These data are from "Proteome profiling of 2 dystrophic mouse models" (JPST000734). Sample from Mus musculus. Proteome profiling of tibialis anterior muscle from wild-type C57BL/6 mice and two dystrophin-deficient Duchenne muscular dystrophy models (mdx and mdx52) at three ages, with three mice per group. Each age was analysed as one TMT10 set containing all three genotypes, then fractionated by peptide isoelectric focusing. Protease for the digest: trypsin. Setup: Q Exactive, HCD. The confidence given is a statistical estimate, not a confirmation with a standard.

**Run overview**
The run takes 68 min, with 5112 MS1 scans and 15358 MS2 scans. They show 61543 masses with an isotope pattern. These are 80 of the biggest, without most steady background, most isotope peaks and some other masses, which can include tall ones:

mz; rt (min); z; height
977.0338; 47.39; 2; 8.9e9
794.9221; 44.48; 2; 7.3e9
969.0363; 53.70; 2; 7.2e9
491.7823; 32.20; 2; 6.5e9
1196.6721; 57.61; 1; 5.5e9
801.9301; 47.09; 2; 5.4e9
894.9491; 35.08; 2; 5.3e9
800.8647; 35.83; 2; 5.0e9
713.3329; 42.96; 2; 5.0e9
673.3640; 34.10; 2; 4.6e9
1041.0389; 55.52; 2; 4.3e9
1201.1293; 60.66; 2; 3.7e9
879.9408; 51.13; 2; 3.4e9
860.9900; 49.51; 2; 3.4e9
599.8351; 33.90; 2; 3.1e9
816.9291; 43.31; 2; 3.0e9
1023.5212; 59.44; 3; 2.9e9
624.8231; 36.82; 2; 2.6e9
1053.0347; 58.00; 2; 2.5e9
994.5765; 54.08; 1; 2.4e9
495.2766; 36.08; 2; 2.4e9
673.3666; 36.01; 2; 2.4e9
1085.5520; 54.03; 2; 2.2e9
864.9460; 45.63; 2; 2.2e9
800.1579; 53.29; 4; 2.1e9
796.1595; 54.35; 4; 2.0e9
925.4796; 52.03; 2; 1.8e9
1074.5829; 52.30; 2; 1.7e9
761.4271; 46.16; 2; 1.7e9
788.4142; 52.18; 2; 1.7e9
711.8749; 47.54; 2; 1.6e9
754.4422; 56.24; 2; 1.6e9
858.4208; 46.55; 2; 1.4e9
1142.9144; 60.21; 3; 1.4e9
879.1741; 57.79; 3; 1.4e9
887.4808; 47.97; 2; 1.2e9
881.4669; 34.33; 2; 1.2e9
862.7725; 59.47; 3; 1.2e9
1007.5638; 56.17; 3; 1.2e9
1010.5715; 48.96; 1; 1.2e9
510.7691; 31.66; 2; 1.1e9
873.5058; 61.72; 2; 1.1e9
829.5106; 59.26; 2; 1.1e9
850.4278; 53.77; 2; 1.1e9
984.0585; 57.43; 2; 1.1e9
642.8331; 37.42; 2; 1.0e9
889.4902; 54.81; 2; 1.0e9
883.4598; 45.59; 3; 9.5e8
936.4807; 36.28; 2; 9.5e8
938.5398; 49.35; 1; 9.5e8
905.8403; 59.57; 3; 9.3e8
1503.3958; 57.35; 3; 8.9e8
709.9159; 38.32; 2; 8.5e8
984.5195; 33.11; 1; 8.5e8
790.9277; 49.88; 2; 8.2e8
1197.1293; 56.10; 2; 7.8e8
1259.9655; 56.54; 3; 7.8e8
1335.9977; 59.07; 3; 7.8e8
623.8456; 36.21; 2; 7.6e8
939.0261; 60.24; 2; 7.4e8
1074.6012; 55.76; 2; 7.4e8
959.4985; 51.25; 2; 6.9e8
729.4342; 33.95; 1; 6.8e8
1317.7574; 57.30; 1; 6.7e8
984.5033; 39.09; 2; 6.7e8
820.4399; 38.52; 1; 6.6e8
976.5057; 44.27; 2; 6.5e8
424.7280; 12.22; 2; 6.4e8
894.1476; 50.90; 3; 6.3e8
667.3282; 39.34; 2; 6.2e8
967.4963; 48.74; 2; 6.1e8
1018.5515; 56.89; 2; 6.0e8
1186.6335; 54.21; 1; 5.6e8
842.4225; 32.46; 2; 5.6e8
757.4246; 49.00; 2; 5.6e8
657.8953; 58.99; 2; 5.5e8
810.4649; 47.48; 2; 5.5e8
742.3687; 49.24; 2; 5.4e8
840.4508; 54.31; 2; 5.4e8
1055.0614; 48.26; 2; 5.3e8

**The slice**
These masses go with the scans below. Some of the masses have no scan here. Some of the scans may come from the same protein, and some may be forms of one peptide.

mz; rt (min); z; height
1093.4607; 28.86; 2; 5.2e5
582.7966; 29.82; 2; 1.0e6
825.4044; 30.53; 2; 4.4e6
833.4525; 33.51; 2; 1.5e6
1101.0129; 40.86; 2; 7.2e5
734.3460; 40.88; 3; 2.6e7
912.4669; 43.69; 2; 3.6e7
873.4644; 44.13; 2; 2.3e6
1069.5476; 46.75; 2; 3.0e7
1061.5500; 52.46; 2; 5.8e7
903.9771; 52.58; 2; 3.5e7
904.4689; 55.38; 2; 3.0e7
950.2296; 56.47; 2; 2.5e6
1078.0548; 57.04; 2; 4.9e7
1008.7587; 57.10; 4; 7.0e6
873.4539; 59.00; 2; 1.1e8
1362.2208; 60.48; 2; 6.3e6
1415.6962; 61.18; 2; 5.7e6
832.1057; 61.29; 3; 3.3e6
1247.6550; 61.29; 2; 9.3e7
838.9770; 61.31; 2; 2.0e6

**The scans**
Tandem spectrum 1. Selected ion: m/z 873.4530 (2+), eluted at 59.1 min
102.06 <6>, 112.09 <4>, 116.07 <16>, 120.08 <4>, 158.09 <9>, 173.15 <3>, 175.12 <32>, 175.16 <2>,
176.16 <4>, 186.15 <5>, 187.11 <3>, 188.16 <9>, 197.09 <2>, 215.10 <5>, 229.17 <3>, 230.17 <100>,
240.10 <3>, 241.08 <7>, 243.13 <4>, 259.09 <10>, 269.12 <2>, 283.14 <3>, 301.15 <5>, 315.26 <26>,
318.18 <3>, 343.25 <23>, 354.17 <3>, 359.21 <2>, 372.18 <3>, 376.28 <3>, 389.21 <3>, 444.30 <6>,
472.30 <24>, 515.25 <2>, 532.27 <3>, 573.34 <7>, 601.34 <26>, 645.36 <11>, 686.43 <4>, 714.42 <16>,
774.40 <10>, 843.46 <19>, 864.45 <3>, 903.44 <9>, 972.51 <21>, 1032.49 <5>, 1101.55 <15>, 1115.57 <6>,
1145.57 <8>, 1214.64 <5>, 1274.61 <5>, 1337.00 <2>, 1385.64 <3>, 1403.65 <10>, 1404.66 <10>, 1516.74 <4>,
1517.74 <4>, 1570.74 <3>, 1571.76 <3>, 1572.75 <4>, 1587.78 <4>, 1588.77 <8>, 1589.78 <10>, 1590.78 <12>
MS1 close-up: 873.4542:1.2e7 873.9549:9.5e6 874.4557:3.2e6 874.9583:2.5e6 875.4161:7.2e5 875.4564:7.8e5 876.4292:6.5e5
Interpretation: [TMT6plex]-IEELEEEIE[Methyl]AE[Methyl]R
Confidence: low, 45%
Next best: [TMT6plex]-IEELEEELE[Methyl]AE[Methyl]R - low, 45%
Mass alone cannot separate the I and L versions.
Source protein: Myosin-4 (Myh4, Q5SX39) (or a close relative)
Peaks accounted for under the best match:
imm. E	102.06
imm. R-NH3	112.09
y1-NH3	158.09
y1	175.12
int E[Methyl]A-CO	187.11
int E[Methyl]A-H2O	197.09
int E[Methyl]A	215.10
whole tag	230.17
int EE-H2O	241.08
int EL	243.13
int EE	259.09
y2-NH3	301.15
a1	315.26
y2	318.18
b1	343.25
int EEL-H2O	354.17
int EEL	372.18
y3	389.21
a2	444.30
b2	472.30
y4-NH3	515.25
y4	532.27
a3	573.34
b3	601.34
y5	645.36
a4	686.43
b4	714.42
y6	774.40
b5	843.46
precursor-H2O²⁺	864.45
y7	903.44
b6	972.51
y8	1032.49
b7	1101.55
y9	1145.57
b8	1214.64
y10	1274.61
y11-H2O	1385.64
y11	1403.65
y11 isotope	1404.66

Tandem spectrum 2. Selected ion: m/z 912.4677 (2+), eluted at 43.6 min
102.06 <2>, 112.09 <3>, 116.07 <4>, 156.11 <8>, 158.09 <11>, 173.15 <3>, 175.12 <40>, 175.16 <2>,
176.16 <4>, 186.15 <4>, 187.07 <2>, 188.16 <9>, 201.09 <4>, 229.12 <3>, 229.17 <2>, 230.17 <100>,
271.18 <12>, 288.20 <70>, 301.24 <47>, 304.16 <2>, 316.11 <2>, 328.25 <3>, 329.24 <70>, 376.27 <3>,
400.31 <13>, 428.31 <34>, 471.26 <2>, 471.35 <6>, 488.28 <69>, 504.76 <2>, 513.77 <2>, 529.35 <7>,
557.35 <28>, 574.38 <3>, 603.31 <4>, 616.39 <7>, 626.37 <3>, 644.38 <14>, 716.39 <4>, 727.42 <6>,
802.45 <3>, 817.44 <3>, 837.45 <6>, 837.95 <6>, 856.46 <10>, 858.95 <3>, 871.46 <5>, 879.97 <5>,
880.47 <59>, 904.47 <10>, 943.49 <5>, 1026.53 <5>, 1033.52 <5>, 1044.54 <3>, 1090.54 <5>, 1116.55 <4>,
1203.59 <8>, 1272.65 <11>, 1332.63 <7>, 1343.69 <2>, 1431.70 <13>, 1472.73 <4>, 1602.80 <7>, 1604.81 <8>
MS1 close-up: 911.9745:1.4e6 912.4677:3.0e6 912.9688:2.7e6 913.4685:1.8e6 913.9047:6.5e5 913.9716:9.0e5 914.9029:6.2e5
Interpretation: [TMT6plex]-VVESM[Oxidation]Q[Deamidated]STLDAEIR
Confidence: very high, 99%
Source protein: Myosin-4 (Myh4, Q5SX39) (or a close relative)
Peaks accounted for:
imm. E	102.06
imm. R-NH3	112.09
y1-NH3	158.09
y1	175.12
int DA	187.07
int AE	201.09
int VE	229.12
whole tag	230.17
y2-NH3	271.18
y2	288.20
a1	301.24
int DAE	316.11
b1	329.24
a2	400.31
b2	428.31
y4-NH3	471.26
y4	488.28
a3	529.35
b3	557.35
y5	603.31
a4	616.39
b4-H2O	626.37
b4	644.38
y6	716.39
b5-CH4SO	727.42
y7	817.44
b6-CH4SO	856.46
precursor-CH4SO²⁺	880.47
y8	904.47
b7-CH4SO	943.49
y9	1033.52
b8-CH4SO	1044.54
b8-H2O	1090.54
y10-CH4SO	1116.55
y11-CH4SO	1203.59
b10-CH4SO	1272.65
y12-CH4SO	1332.63
b11-CH4SO	1343.69
y13-CH4SO	1431.70
b12-CH4SO	1472.73

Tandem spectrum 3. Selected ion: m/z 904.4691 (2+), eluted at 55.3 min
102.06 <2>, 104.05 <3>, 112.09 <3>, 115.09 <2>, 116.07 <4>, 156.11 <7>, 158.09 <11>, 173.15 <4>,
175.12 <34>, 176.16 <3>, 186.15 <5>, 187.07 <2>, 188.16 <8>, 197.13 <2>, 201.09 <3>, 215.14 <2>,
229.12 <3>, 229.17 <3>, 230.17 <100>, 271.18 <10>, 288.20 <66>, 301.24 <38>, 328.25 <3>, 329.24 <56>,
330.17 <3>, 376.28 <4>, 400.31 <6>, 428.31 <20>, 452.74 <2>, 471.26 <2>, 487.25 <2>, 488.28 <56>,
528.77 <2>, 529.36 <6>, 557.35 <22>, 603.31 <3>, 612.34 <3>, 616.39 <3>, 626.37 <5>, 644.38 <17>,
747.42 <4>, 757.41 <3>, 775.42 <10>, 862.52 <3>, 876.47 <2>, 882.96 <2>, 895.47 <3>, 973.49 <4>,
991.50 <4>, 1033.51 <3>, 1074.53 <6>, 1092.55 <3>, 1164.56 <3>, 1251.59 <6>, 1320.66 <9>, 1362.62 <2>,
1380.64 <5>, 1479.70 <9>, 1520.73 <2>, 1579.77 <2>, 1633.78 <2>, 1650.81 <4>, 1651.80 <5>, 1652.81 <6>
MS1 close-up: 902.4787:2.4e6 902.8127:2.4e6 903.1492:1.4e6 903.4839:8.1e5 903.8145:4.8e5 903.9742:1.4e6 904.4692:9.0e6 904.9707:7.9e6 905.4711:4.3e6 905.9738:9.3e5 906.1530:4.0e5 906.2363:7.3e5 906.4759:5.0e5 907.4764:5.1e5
Against scan 2, this peptide measures about 16.00 Da lighter. Shared peaks include that scan's b2, b3, b4, y1, y2, y4, y5 and y9.
Interpretation: [TMT6plex]-VVESMQ[Deamidated]STLDAEIR
Confidence: high, 95%
Source protein: Myosin-4 (Myh4, Q5SX39) (or a close relative)
Peaks accounted for:
imm. E	102.06
imm. M	104.05
imm. R-NH3	112.09
y1-NH3	158.09
y1	175.12
int DA	187.07
int TL-H2O	197.13
int AE	201.09
int TL	215.14
int VE	229.12
whole tag	230.17
y2-NH3	271.18
y2	288.20
a1	301.24
b1	329.24
int TLD	330.17
a2	400.31
b2	428.31
y8²⁺	452.74
y4-NH3	471.26
y4	488.28
a3	529.36
b3	557.35
y5	603.31
a4	616.39
b4-H2O	626.37
b4	644.38
a5	747.42
b5-H2O	757.41
b5	775.42
precursor-H2O²⁺	895.47
b7-H2O	973.49
b7	991.50
y9	1033.51
b8-H2O	1074.53
b8	1092.55
y10	1164.56
y11	1251.59
b10	1320.66
y12-H2O	1362.62
y12	1380.64
y13	1479.70
b12	1520.73

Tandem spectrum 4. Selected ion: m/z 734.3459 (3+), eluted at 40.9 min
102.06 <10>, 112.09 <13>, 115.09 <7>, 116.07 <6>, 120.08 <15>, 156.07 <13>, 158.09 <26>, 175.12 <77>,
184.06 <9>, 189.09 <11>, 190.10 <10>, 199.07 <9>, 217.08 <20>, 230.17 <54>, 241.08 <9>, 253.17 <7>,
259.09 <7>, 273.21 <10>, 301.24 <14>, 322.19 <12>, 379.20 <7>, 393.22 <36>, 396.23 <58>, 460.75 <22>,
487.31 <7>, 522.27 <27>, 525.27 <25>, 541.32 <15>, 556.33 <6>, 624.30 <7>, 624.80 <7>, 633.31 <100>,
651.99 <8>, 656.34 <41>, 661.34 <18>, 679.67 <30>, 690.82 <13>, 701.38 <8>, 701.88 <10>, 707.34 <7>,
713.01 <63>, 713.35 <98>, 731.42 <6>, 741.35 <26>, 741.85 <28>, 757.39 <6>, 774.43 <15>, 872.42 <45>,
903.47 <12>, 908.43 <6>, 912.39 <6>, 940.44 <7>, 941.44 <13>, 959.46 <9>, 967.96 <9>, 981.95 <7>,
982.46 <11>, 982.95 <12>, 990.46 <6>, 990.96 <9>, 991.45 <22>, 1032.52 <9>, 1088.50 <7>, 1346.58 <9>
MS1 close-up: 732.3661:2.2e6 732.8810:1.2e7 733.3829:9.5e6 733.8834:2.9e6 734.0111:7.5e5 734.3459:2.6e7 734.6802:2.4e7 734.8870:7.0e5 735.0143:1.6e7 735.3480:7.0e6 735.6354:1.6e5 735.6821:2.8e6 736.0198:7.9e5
Interpretation: [TMT6plex]-M[Oxidation]K[Succinyl]DTDSEEEIREAFR
Confidence: high, 90%
Source protein: Calmodulin-1 (Calm1, P0DP26) (or a close relative)
Peaks accounted for:
imm. E	102.06
imm. R-NH3	112.09
imm. F	120.08
y1-NH3	158.09
y1	175.12
int DT-CO	189.09
int DT-H2O	199.07
int DT	217.08
whole tag	230.17
int EE-H2O	241.08
int EE	259.09
y2	322.19
y3	393.22
y6²⁺	396.23
y7²⁺	460.75
y4	522.27
y8²⁺	525.27
b2-CH4SO	541.32
y10-H2O²⁺	624.30
y10-H2O²⁺ isotope	624.80
y10²⁺	633.31
b3-CH4SO	656.34
y5-NH3	661.34
y11²⁺	690.82
precursor-CH4SO³⁺	713.01
precursor-CH4SO³⁺ isotope	713.35
y12²⁺	741.35
y12²⁺ isotope	741.85
b4-CH4SO	757.39
y6-NH3	774.43
b5-CH4SO	872.42
y7-NH3	903.47
b6-CH4SO	959.46
y8-NH3	1032.52
b7-CH4SO	1088.50
b9-CH4SO	1346.58

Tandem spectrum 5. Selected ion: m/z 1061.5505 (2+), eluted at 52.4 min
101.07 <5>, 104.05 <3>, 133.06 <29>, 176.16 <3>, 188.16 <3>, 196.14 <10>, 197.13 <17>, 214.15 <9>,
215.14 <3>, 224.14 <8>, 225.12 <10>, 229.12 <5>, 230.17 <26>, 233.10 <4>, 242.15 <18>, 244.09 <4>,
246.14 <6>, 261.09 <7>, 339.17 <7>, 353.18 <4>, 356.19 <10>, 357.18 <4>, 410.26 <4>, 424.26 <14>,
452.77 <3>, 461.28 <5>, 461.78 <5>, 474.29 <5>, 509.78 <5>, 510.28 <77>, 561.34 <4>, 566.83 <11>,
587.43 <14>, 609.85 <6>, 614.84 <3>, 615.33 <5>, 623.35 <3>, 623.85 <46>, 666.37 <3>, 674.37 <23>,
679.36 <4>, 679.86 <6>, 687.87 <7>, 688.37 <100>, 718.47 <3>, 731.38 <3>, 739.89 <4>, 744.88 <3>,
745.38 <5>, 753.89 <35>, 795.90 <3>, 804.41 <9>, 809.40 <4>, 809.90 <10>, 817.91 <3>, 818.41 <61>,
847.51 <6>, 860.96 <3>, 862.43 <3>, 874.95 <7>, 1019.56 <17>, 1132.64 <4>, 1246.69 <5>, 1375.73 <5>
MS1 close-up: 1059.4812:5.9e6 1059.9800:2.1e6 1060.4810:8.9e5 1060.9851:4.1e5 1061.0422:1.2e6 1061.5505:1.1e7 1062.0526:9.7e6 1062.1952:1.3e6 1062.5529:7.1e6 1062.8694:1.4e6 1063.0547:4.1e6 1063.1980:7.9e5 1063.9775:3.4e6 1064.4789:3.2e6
Interpretation: [TMT6plex]-K[TMT6plex]MEGDLNEMEIQLN
Confidence: very high, 99%
Source protein: Myosin-4 (Myh4, Q5SX39) (or a close relative)
Peaks accounted for:
imm. Q	101.07
imm. M	104.05
y1	133.06
int IQ-CO	214.15
y2-NH3	229.12
whole tag	230.17
int ME-CO	233.10
int IQ	242.15
int NE	244.09
y2	246.14
int ME	261.09
y3-H2O	356.19
y3-NH3	357.18
b1	587.43
b7-H2O²⁺	614.84
b7-NH3²⁺	615.33
b7²⁺	623.85
b8-H2O²⁺	679.36
b8-NH3²⁺	679.86
b8²⁺	688.37
b2	718.47
b9-H2O²⁺	744.88
b9-NH3²⁺	745.38
b9²⁺	753.89
b10-H2O²⁺	809.40
b10-NH3²⁺	809.90
b10²⁺	818.41
b3	847.51
b11²⁺	874.95
b5	1019.56
b6	1132.64
b7	1246.69
b8	1375.73

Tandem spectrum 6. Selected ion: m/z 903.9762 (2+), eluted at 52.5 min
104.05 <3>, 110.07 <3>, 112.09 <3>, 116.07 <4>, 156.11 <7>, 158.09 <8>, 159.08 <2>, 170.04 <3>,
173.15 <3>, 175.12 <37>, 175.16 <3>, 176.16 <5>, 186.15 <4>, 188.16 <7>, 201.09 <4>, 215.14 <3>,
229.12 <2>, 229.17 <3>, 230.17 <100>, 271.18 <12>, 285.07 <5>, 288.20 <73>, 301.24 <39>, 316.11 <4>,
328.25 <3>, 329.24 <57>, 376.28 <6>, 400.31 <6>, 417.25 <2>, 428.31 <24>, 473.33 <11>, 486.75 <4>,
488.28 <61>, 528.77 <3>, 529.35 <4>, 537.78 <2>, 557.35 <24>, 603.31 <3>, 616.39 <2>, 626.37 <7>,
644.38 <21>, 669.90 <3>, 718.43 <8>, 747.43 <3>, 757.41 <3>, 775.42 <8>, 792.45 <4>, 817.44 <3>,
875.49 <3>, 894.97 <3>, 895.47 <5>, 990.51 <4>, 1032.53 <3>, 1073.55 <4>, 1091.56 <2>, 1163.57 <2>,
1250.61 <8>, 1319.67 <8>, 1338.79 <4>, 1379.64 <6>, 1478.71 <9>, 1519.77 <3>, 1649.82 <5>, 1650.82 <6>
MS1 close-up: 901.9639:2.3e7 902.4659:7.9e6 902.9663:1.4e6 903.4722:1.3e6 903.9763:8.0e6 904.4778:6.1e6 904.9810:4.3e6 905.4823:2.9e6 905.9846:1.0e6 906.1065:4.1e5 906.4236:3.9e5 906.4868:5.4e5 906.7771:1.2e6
Against scan 3, the neutral mass is about 0.99 Da lighter. Shared peaks include scan 3's b2, b3, b4, b5, y1, y2, y4 and y5. Shifted by that mass: scan 3's b7 to 990.51, b8 to 1091.56, b10 to 1319.67, y9 to 1032.53, y10 to 1163.57.
Interpretation: [TMT6plex]-VVESMQSTLDAEIR
Confidence: very high, 99%
Source protein: Myosin-4 (Myh4, Q5SX39) (or a close relative)
Peaks accounted for:
imm. M	104.05
imm. R-NH3	112.09
y1-NH3	158.09
y1	175.12
int AE	201.09
int TL	215.14
int VE	229.12
whole tag	230.17
y2-NH3	271.18
y2	288.20
a1	301.24
int DAE	316.11
b1	329.24
a2	400.31
y3	417.25
b2	428.31
y4	488.28
a3	529.35
b3	557.35
y5	603.31
a4	616.39
b4-H2O	626.37
b4	644.38
a5	747.43
b5-H2O	757.41
b5	775.42
y7	817.44
precursor-H2O²⁺	894.97
precursor-NH3²⁺	895.47
b7	990.51
y9	1032.53
b8-H2O	1073.55
b8	1091.56
y10	1163.57
y11	1250.61
b10	1319.67
y12	1379.64
y13	1478.71

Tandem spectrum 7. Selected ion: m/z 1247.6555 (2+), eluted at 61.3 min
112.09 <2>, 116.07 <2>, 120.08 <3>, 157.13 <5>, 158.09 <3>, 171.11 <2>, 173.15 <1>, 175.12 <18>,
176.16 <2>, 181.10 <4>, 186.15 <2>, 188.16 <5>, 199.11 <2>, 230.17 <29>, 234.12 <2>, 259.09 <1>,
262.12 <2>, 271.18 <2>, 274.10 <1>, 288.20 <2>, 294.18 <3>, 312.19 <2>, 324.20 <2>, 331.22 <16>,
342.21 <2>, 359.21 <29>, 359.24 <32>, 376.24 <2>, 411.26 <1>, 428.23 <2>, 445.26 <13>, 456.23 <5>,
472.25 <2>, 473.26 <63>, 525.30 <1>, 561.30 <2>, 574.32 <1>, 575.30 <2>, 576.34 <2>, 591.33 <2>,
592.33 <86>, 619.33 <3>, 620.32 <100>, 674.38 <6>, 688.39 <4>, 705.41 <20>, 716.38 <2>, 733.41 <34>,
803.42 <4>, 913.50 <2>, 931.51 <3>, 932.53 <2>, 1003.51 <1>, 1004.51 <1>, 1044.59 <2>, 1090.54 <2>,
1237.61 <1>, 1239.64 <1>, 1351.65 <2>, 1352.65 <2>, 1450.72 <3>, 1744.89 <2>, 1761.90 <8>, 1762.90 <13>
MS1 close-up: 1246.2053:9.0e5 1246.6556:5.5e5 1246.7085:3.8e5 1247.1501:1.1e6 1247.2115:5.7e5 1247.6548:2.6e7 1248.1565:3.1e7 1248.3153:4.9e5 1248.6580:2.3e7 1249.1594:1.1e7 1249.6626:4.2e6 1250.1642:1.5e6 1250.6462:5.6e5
Interpretation: [TMT6plex]-ENFIPTIVNFSAEEISDAIR
Confidence: very high, 99%
Source protein: Cytoplasmic dynein 1 heavy chain 1 (Dync1h1, Q9JHU4)
Peaks accounted for:
imm. R-NH3	112.09
imm. F	120.08
y1-NH3	158.09
int PT-CO	171.11
y1	175.12
int PT-H2O	181.10
int PT	199.11
whole tag	230.17
int NF-CO	234.12
int EE	259.09
int NF	262.12
y2-NH3	271.18
int SDA	274.10
y2	288.20
int IPT-H2O	294.18
int IPT	312.19
a1	331.22
y3-NH3	342.21
b1	359.21
y3	359.24
int PTIV	411.26
a2	445.26
b2-NH3	456.23
b2	473.26
int PTIVN	525.30
y5	561.30
a3	592.33
b3	620.32
y6	674.38
a4	705.41
b4-NH3	716.38
b4	733.41
y7	803.42
b6-H2O	913.50
b6	931.51
y9	1003.51
y9 isotope	1004.51
b7	1044.59
y10	1090.54
y11	1237.61
y12	1351.65
y12 isotope	1352.65
y13	1450.72
y16-NH3	1744.89
y16	1761.90
y16 isotope	1762.90

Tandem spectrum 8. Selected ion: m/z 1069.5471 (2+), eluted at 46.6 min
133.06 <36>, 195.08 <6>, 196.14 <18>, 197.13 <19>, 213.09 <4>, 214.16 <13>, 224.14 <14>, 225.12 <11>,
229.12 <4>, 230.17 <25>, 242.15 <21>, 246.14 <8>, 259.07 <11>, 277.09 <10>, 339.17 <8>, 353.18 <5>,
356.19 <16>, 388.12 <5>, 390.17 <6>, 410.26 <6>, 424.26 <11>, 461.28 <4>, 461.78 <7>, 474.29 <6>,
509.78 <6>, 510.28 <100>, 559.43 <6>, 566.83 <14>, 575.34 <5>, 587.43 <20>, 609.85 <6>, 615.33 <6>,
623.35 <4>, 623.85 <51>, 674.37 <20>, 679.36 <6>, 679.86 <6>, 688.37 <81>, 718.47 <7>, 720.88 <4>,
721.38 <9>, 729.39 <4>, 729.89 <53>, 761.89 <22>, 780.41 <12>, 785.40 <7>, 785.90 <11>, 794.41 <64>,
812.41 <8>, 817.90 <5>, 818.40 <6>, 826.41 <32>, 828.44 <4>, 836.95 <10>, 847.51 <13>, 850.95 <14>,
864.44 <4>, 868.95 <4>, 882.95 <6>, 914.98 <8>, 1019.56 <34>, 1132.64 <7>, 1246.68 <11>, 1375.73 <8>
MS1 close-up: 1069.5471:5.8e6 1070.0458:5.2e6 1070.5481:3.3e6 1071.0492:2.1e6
Compared with scan 5, the neutral mass is about 15.99 Da heavier. The peaks in common include scan 5's b5, b6, b7, b7²⁺, b8, b8²⁺, y1 and y2. Shifted by that mass, divided by the ion's charge: that scan's b9²⁺ to 761.89, b10²⁺ to 826.41, b11²⁺ to 882.95.
Interpretation: [TMT6plex]-K[TMT6plex]MEGDLNEM[Oxidation]EIQLN
Confidence: very high, 99%
Source protein: Myosin-4 (Myh4, Q5SX39) (or a close relative)
Peaks accounted for:
y1	133.06
y2-NH3	229.12
whole tag	230.17
y2	246.14
y3-H2O	356.19
int M[Oxidation]EI	390.17
a1	559.43
b1	587.43
b7-NH3²⁺	615.33
b7²⁺	623.85
b8-H2O²⁺	679.36
b8-NH3²⁺	679.86
b8²⁺	688.37
b2	718.47
b9²⁺	761.89
b10-NH3²⁺	817.90
b10-NH3²⁺ isotope	818.40
b10²⁺	826.41
b3	847.51
b11²⁺	882.95
b5	1019.56
b6	1132.64
b7	1246.68
b8	1375.73

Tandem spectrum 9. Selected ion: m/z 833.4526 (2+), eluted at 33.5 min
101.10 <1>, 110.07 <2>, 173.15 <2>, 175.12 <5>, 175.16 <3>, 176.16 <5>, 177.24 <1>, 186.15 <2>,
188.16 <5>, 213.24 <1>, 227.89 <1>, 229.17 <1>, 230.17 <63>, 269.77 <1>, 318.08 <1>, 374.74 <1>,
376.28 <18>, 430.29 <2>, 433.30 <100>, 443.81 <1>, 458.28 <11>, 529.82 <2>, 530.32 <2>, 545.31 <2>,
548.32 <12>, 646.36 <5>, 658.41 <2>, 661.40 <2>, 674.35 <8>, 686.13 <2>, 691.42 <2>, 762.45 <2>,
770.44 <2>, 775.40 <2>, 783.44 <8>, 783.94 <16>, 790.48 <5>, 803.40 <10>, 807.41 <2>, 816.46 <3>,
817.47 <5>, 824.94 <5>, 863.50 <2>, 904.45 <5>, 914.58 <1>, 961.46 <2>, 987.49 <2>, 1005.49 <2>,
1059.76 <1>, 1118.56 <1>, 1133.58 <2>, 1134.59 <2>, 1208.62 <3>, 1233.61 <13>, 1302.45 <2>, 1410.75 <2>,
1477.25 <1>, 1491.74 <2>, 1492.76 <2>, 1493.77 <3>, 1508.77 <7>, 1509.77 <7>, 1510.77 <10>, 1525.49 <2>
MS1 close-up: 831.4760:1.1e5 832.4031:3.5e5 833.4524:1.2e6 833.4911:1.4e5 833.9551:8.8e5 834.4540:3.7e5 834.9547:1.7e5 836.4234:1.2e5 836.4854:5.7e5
Interpretation: [TMT6plex]-K[Succinyl]SEETTIDGK[TMT6plex]
Confidence: high, 90%
Source protein: Triadin (Trdn, E9Q9K5)
Peaks accounted for:
whole tag	230.17
y1	376.28
a1	430.29
y2	433.30
b1	458.28
y3-H2O	530.32
b2	545.31
y3	548.32
a3	646.36
y4	661.40
b3	674.35
y5	762.45
a4	775.40
b4	803.40
precursor-NH3²⁺	824.94
y6	863.50
b5	904.45
b6-H2O	987.49
b6	1005.49
b7	1118.56
y9	1208.62
b8	1233.61

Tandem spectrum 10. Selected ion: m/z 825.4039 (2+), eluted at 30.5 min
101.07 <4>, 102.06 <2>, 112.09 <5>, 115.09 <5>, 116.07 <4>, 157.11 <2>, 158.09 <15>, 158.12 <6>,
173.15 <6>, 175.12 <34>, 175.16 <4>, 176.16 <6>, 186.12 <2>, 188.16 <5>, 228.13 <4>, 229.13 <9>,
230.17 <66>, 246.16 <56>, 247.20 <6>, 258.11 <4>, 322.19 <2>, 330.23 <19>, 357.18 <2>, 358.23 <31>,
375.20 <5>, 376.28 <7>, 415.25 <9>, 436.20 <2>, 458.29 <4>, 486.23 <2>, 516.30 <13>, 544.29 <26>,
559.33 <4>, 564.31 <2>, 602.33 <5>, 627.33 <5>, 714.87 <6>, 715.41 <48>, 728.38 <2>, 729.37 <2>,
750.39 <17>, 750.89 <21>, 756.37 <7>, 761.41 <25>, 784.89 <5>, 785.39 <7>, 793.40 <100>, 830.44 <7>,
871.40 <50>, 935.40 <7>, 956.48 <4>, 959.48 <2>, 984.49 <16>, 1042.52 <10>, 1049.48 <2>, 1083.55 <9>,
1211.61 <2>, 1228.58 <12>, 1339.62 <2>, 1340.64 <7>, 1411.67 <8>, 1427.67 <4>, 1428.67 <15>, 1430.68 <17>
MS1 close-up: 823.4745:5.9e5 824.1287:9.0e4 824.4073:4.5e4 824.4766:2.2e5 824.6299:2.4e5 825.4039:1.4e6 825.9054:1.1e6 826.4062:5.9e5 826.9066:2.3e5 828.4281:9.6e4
Interpretation: [TMT6plex]-QGEM[Oxidation]EDIVQEAR
Confidence: very high, 99%
Source protein: Myosin-4 (Myh4, Q5SX39) (or a close relative)
Peaks accounted for:
imm. Q	101.07
imm. E	102.06
imm. R-NH3	112.09
y1-H2O	157.11
y1-NH3	158.09
y1	175.12
y2-NH3	229.13
whole tag	230.17
y2	246.16
a1	330.23
int VQE	357.18
b1	358.23
y3	375.20
b2	415.25
y4-NH3	486.23
a3	516.30
b3	544.29
y5	602.33
b4-CH4SO	627.33
y6	715.41
b5-CH4SO	756.37
precursor-CH4SO²⁺	793.40
y7	830.44
b6-CH4SO	871.40
b6	935.40
y8	959.48
b7-CH4SO	984.49
y9-CH4SO	1042.52
b8-CH4SO	1083.55
b9-CH4SO	1211.61
y11-CH4SO	1228.58

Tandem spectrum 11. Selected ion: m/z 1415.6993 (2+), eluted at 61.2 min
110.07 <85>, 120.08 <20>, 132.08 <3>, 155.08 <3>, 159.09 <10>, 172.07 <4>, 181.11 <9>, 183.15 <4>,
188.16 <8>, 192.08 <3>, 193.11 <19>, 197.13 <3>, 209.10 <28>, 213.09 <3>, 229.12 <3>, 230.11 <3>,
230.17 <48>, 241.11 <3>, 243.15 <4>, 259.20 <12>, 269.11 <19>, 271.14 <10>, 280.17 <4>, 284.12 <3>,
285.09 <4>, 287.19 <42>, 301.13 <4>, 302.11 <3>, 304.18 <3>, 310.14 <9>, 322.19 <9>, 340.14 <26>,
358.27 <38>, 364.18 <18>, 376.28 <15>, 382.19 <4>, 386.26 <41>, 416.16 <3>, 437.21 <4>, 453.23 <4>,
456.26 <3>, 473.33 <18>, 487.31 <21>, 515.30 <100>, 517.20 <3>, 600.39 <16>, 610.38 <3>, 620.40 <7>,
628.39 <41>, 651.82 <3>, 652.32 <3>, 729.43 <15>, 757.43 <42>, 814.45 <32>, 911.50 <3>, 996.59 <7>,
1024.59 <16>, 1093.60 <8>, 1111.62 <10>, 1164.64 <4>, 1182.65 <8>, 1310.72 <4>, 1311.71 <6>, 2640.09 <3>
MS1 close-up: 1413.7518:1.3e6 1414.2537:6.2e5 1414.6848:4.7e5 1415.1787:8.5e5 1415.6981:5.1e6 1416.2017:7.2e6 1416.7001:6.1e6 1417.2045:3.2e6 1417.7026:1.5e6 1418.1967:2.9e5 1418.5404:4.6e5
Interpretation: [TMT6plex]-GVEIEGPLSAQTNWDIAHMISGFE
Confidence: high, 90%
Source protein: Proteasome subunit beta type-4 (Psmb4, P99026)
Peaks accounted for:
imm. H	110.07
imm. F	120.08
int GP	155.08
imm. W	159.09
int AH-CO	181.11
int AH	209.10
int VE	229.12
int QT	230.11
whole tag	230.17
int HM-CO	241.11
a1	259.20
int HM	269.11
int EGP	284.12
b1	287.19
int NW	301.13
int WD	302.11
int IAH	322.19
int AHM	340.14
a2	358.27
int HMI	382.19
b2	386.26
int NWD	416.16
int DIAH	437.21
int IAHM	453.23
a3	487.31
b3	515.30
int TNWD	517.20
a4	600.39
b4-H2O	610.38
b4	628.39
a5	729.43
b5	757.43
b6	814.45
b7	911.50
a8	996.59
b8	1024.59
b9-H2O	1093.60
b9	1111.62
b10-H2O	1164.64
b10	1182.65
b11	1310.72
b11 isotope	1311.71

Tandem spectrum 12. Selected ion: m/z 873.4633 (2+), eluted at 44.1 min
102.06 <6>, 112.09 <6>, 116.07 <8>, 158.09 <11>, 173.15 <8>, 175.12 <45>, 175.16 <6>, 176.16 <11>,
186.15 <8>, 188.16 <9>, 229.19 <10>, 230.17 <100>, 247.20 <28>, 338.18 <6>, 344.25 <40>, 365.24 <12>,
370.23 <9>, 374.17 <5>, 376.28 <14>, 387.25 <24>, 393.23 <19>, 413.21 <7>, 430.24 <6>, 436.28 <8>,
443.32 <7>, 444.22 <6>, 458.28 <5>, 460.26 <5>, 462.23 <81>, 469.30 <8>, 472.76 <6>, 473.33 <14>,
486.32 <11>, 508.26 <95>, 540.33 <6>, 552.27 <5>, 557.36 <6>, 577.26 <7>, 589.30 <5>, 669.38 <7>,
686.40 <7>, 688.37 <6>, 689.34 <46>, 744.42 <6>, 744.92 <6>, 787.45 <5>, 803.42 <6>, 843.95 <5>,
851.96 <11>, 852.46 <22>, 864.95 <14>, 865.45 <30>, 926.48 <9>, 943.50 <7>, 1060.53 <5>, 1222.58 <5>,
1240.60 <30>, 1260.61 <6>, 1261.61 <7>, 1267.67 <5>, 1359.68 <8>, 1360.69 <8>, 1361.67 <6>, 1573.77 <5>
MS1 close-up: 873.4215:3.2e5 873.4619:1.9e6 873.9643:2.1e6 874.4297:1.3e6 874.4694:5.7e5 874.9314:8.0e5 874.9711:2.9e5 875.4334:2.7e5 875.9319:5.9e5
Interpretation: [TMT6plex]-R[Deamidated]VAEQELLDASER
Confidence: high, 90%
Source protein: Myosin-4 (Myh4, Q5SX39)
Peaks accounted for:
imm. E	102.06
imm. R-NH3	112.09
y1-NH3	158.09
y1	175.12
whole tag	230.17
y3-NH3	374.17
b1	387.25
y4-H2O	444.22
y4	462.23
b2-NH3	469.30
b2	486.32
b3-NH3	540.33
b3	557.36
y5	577.26
b4-NH3	669.38
b4	686.40
y7	803.42
precursor-NH3²⁺	864.95
b6-NH3	926.48
b6	943.50
y9	1060.53
y11	1260.61
y11 isotope	1261.61
b9-NH3	1267.67
y12	1359.68
y12 isotope	1360.69

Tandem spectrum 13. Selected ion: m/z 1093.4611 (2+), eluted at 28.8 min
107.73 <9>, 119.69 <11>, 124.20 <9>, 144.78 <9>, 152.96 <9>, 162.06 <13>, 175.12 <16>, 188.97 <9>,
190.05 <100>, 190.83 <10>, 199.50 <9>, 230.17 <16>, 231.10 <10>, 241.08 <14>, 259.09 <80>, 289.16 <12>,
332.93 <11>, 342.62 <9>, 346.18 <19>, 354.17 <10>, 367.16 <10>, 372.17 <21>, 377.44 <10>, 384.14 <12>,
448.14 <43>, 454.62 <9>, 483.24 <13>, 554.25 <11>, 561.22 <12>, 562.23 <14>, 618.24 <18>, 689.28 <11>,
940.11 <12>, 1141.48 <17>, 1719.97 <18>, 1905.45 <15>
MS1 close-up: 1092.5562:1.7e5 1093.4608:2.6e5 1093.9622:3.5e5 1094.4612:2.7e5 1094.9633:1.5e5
Interpretation: [Acetyl]-M[Oxidation]EELGAAASGAGGGGGGGEEHGGGR
Confidence: high, 90%
Source protein: Protein diaphanous homolog 2 (Diaph2, O70566)
Peaks accounted for:
a1	162.06
y1	175.12
b1	190.05
int EE-CO	231.10
int EE-H2O	241.08
int EE	259.09
y3	289.16
y4	346.18
int EEL-H2O	354.17
int EEL	372.17
b3-CH4SO	384.14
b3	448.14
y5	483.24
b5-CH4SO	554.25
b4	561.22
y14-NH3²⁺	562.23
b5	618.24
b6	689.28

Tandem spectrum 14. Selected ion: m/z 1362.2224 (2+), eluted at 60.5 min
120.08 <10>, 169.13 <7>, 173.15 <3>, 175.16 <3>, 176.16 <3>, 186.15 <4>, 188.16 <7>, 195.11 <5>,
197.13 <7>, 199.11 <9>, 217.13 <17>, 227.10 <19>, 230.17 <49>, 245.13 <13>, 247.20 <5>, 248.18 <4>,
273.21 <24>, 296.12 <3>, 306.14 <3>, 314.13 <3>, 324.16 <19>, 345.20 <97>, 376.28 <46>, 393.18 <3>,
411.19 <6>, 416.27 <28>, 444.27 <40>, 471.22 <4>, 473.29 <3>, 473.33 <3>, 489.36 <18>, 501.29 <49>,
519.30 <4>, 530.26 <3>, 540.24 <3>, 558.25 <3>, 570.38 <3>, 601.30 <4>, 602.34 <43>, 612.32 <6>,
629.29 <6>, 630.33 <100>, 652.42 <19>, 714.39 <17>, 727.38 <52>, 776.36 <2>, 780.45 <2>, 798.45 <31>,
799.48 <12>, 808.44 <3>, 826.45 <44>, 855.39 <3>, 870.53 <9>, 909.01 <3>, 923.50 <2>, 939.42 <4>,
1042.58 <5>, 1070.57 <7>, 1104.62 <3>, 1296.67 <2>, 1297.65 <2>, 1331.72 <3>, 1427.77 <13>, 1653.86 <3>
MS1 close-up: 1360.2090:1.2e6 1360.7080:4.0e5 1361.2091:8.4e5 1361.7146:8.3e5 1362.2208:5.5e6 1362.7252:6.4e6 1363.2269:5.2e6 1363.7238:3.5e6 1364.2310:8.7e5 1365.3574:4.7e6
Interpretation: [TMT6plex]-DVGEPVPFPEPPESFAFYIK[TMT6plex]
Confidence: very high, 99%
Source protein: Leucine-rich PPR motif-containing protein, mitochondrial (Lrpprc, Q6PB66)
Peaks accounted for:
imm. F	120.08
int PV-CO	169.13
int PP	195.11
int PV	197.13
int EP-CO	199.11
int PF-CO	217.13
int EP	227.10
whole tag	230.17
int PF	245.13
int PES-H2O	296.12
int SFA	306.14
int PES	314.13
int PEP	324.16
b1	345.20
y1	376.28
int PPES	411.19
a2	416.27
b2	444.27
int PFPE	471.22
a3	473.29
y2	489.36
b3	501.29
int PPESF	558.25
a4	602.34
b4-H2O	612.32
b4	630.33
y3	652.42
y10²⁺	714.39
b5	727.38
a6	798.45
b6-H2O	808.44
b6	826.45
y5	870.53
b7	923.50
a8	1042.58
b8	1070.57
y7	1104.62
b10	1296.67
y10	1427.77
y12	1653.86

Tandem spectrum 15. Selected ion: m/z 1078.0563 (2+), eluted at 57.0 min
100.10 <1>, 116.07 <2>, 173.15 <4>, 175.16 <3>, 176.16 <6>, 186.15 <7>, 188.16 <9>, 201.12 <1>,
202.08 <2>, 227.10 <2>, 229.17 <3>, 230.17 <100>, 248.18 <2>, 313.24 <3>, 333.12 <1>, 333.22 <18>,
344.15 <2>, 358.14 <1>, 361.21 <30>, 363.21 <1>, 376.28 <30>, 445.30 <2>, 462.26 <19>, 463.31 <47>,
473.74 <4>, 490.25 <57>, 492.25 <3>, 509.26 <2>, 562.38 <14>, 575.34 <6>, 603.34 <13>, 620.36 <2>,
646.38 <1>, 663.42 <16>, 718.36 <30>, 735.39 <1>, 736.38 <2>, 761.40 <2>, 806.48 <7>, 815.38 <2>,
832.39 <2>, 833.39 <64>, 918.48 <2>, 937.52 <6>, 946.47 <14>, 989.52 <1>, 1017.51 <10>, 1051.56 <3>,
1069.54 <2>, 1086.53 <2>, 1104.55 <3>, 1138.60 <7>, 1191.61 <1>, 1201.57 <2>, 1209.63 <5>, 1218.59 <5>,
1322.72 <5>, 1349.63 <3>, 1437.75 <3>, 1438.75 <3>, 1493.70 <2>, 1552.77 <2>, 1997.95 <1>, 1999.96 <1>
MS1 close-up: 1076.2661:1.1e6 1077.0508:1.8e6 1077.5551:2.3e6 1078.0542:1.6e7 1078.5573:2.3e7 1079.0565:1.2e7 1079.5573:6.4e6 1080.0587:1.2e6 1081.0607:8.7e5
Interpretation: [TMT6plex]-MEIDDLASNME[Methyl]TVSK[TMT6plex]
Confidence: high, 90%
Source protein: Myosin-4 (Myh4, Q5SX39)
Peaks accounted for:
int TV	201.12
int SN	202.08
whole tag	230.17
int SNM	333.12
a1	333.22
int IDD	344.15
b1	361.21
y1	376.28
y2-H2O	445.30
a2	462.26
y2	463.31
b2	490.25
y3	562.38
a3	575.34
b3	603.34
y4	663.42
b4	718.36
y5	806.48
b5-H2O	815.38
b5	833.39
a6	918.48
y6	937.52
b6	946.47
a7	989.52
b7	1017.51
y7	1051.56
precursor-NH3²⁺	1069.54
b8-H2O	1086.53
b8	1104.55
y8	1138.60
b9-NH3	1201.57
y9	1209.63
b9	1218.59
y10	1322.72
b10	1349.63
y11	1437.75
y11 isotope	1438.75
y12	1552.77

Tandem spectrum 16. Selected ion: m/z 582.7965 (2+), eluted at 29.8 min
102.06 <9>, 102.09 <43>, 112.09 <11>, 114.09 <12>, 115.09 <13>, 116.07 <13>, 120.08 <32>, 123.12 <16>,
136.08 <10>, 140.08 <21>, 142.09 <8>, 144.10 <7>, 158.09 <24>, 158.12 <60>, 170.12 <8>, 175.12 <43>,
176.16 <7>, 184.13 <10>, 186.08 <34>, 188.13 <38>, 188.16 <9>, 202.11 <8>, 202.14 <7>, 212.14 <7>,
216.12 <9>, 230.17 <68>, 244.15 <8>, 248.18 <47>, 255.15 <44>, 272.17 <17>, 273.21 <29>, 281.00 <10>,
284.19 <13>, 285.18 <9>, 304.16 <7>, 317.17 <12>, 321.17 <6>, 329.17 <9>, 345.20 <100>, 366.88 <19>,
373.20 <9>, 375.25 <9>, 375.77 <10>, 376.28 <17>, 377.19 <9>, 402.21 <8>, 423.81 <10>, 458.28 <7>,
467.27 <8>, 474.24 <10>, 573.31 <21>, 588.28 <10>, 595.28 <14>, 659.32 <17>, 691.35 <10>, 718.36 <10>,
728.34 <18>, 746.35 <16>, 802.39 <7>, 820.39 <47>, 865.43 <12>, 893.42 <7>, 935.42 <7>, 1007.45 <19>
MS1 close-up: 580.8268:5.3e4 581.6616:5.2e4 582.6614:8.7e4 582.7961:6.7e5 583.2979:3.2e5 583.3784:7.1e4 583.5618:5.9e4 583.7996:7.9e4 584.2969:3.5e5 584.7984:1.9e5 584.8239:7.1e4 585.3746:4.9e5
Interpretation: [TMT6plex]-N[Deamidated]ENASFPR
Confidence: very high, 99%
Source protein: Reticulon-4 (Rtn4, Q99P72)
Peaks accounted for:
imm. E	102.06
imm. R-NH3	112.09
imm. F	120.08
y1-NH3	158.09
y1	175.12
whole tag	230.17
y2-NH3	255.15
y2	272.17
b1	345.20
y3-NH3	402.21
b2	474.24
b3	588.28
b4	659.32
y6	691.35
a5	718.36
b5-H2O	728.34
b5	746.35
y7-H2O	802.39
y7	820.39
a6	865.43
b6	893.42

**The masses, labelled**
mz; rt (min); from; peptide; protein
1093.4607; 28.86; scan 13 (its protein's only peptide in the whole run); [Acetyl]-M[Oxidation]EELGAAASGAGGGGGGGEEHGGGR; Diaph2 (rests on one peptide)
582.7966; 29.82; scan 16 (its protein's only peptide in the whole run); [TMT6plex]-N[Deamidated]ENASFPR; Rtn4 (rests on one peptide)
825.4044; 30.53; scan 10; [TMT6plex]-QGEM[Oxidation]EDIVQEAR; Myh4 (or a close relative)
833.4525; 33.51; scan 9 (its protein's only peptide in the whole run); [TMT6plex]-K[Succinyl]SEETTIDGK[TMT6plex]; Trdn (rests on one peptide)
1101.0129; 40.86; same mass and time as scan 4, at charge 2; [TMT6plex]-M[Oxidation]K[Succinyl]DTDSEEEIREAFR; Calm1 (or a close relative)
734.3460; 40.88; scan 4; [TMT6plex]-M[Oxidation]K[Succinyl]DTDSEEEIREAFR; Calm1 (or a close relative)
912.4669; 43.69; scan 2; [TMT6plex]-VVESM[Oxidation]Q[Deamidated]STLDAEIR; Myh4 (or a close relative)
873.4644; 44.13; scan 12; [TMT6plex]-R[Deamidated]VAEQELLDASER; Myh4
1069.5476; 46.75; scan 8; [TMT6plex]-K[TMT6plex]MEGDLNEM[Oxidation]EIQLN; Myh4 (or a close relative)
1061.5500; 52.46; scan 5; [TMT6plex]-K[TMT6plex]MEGDLNEMEIQLN; Myh4 (or a close relative)
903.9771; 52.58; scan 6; [TMT6plex]-VVESMQSTLDAEIR; Myh4 (or a close relative)
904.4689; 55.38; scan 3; [TMT6plex]-VVESMQ[Deamidated]STLDAEIR; Myh4 (or a close relative)
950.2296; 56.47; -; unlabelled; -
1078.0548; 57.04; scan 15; [TMT6plex]-MEIDDLASNME[Methyl]TVSK[TMT6plex]; Myh4
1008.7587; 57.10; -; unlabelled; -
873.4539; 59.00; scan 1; [TMT6plex]-IEELEEEIE[Methyl]AE[Methyl]R (I or L uncertain); Myh4 (or a close relative)
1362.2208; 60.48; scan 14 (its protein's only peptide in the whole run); [TMT6plex]-DVGEPVPFPEPPESFAFYIK[TMT6plex]; Lrpprc (rests on one peptide)
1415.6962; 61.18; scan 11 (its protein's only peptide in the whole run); [TMT6plex]-GVEIEGPLSAQTNWDIAHMISGFE; Psmb4 (rests on one peptide)
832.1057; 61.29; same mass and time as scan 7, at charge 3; [TMT6plex]-ENFIPTIVNFSAEEISDAIR; Dync1h1
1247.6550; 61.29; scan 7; [TMT6plex]-ENFIPTIVNFSAEEISDAIR; Dync1h1
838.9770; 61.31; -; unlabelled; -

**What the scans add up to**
- Scans 1, 2, 3, 5, 6, 8, 10, 12 and 15: 6 peptides of Myosin-4 (Myh4, Q5SX39). These scans cover residues 1119-1130, 1230-1244, 1597-1610, 1621-1634, 1704-1716 and 1742-1753 of its 1939 residues. 4 of the peptides could also come from a close relative.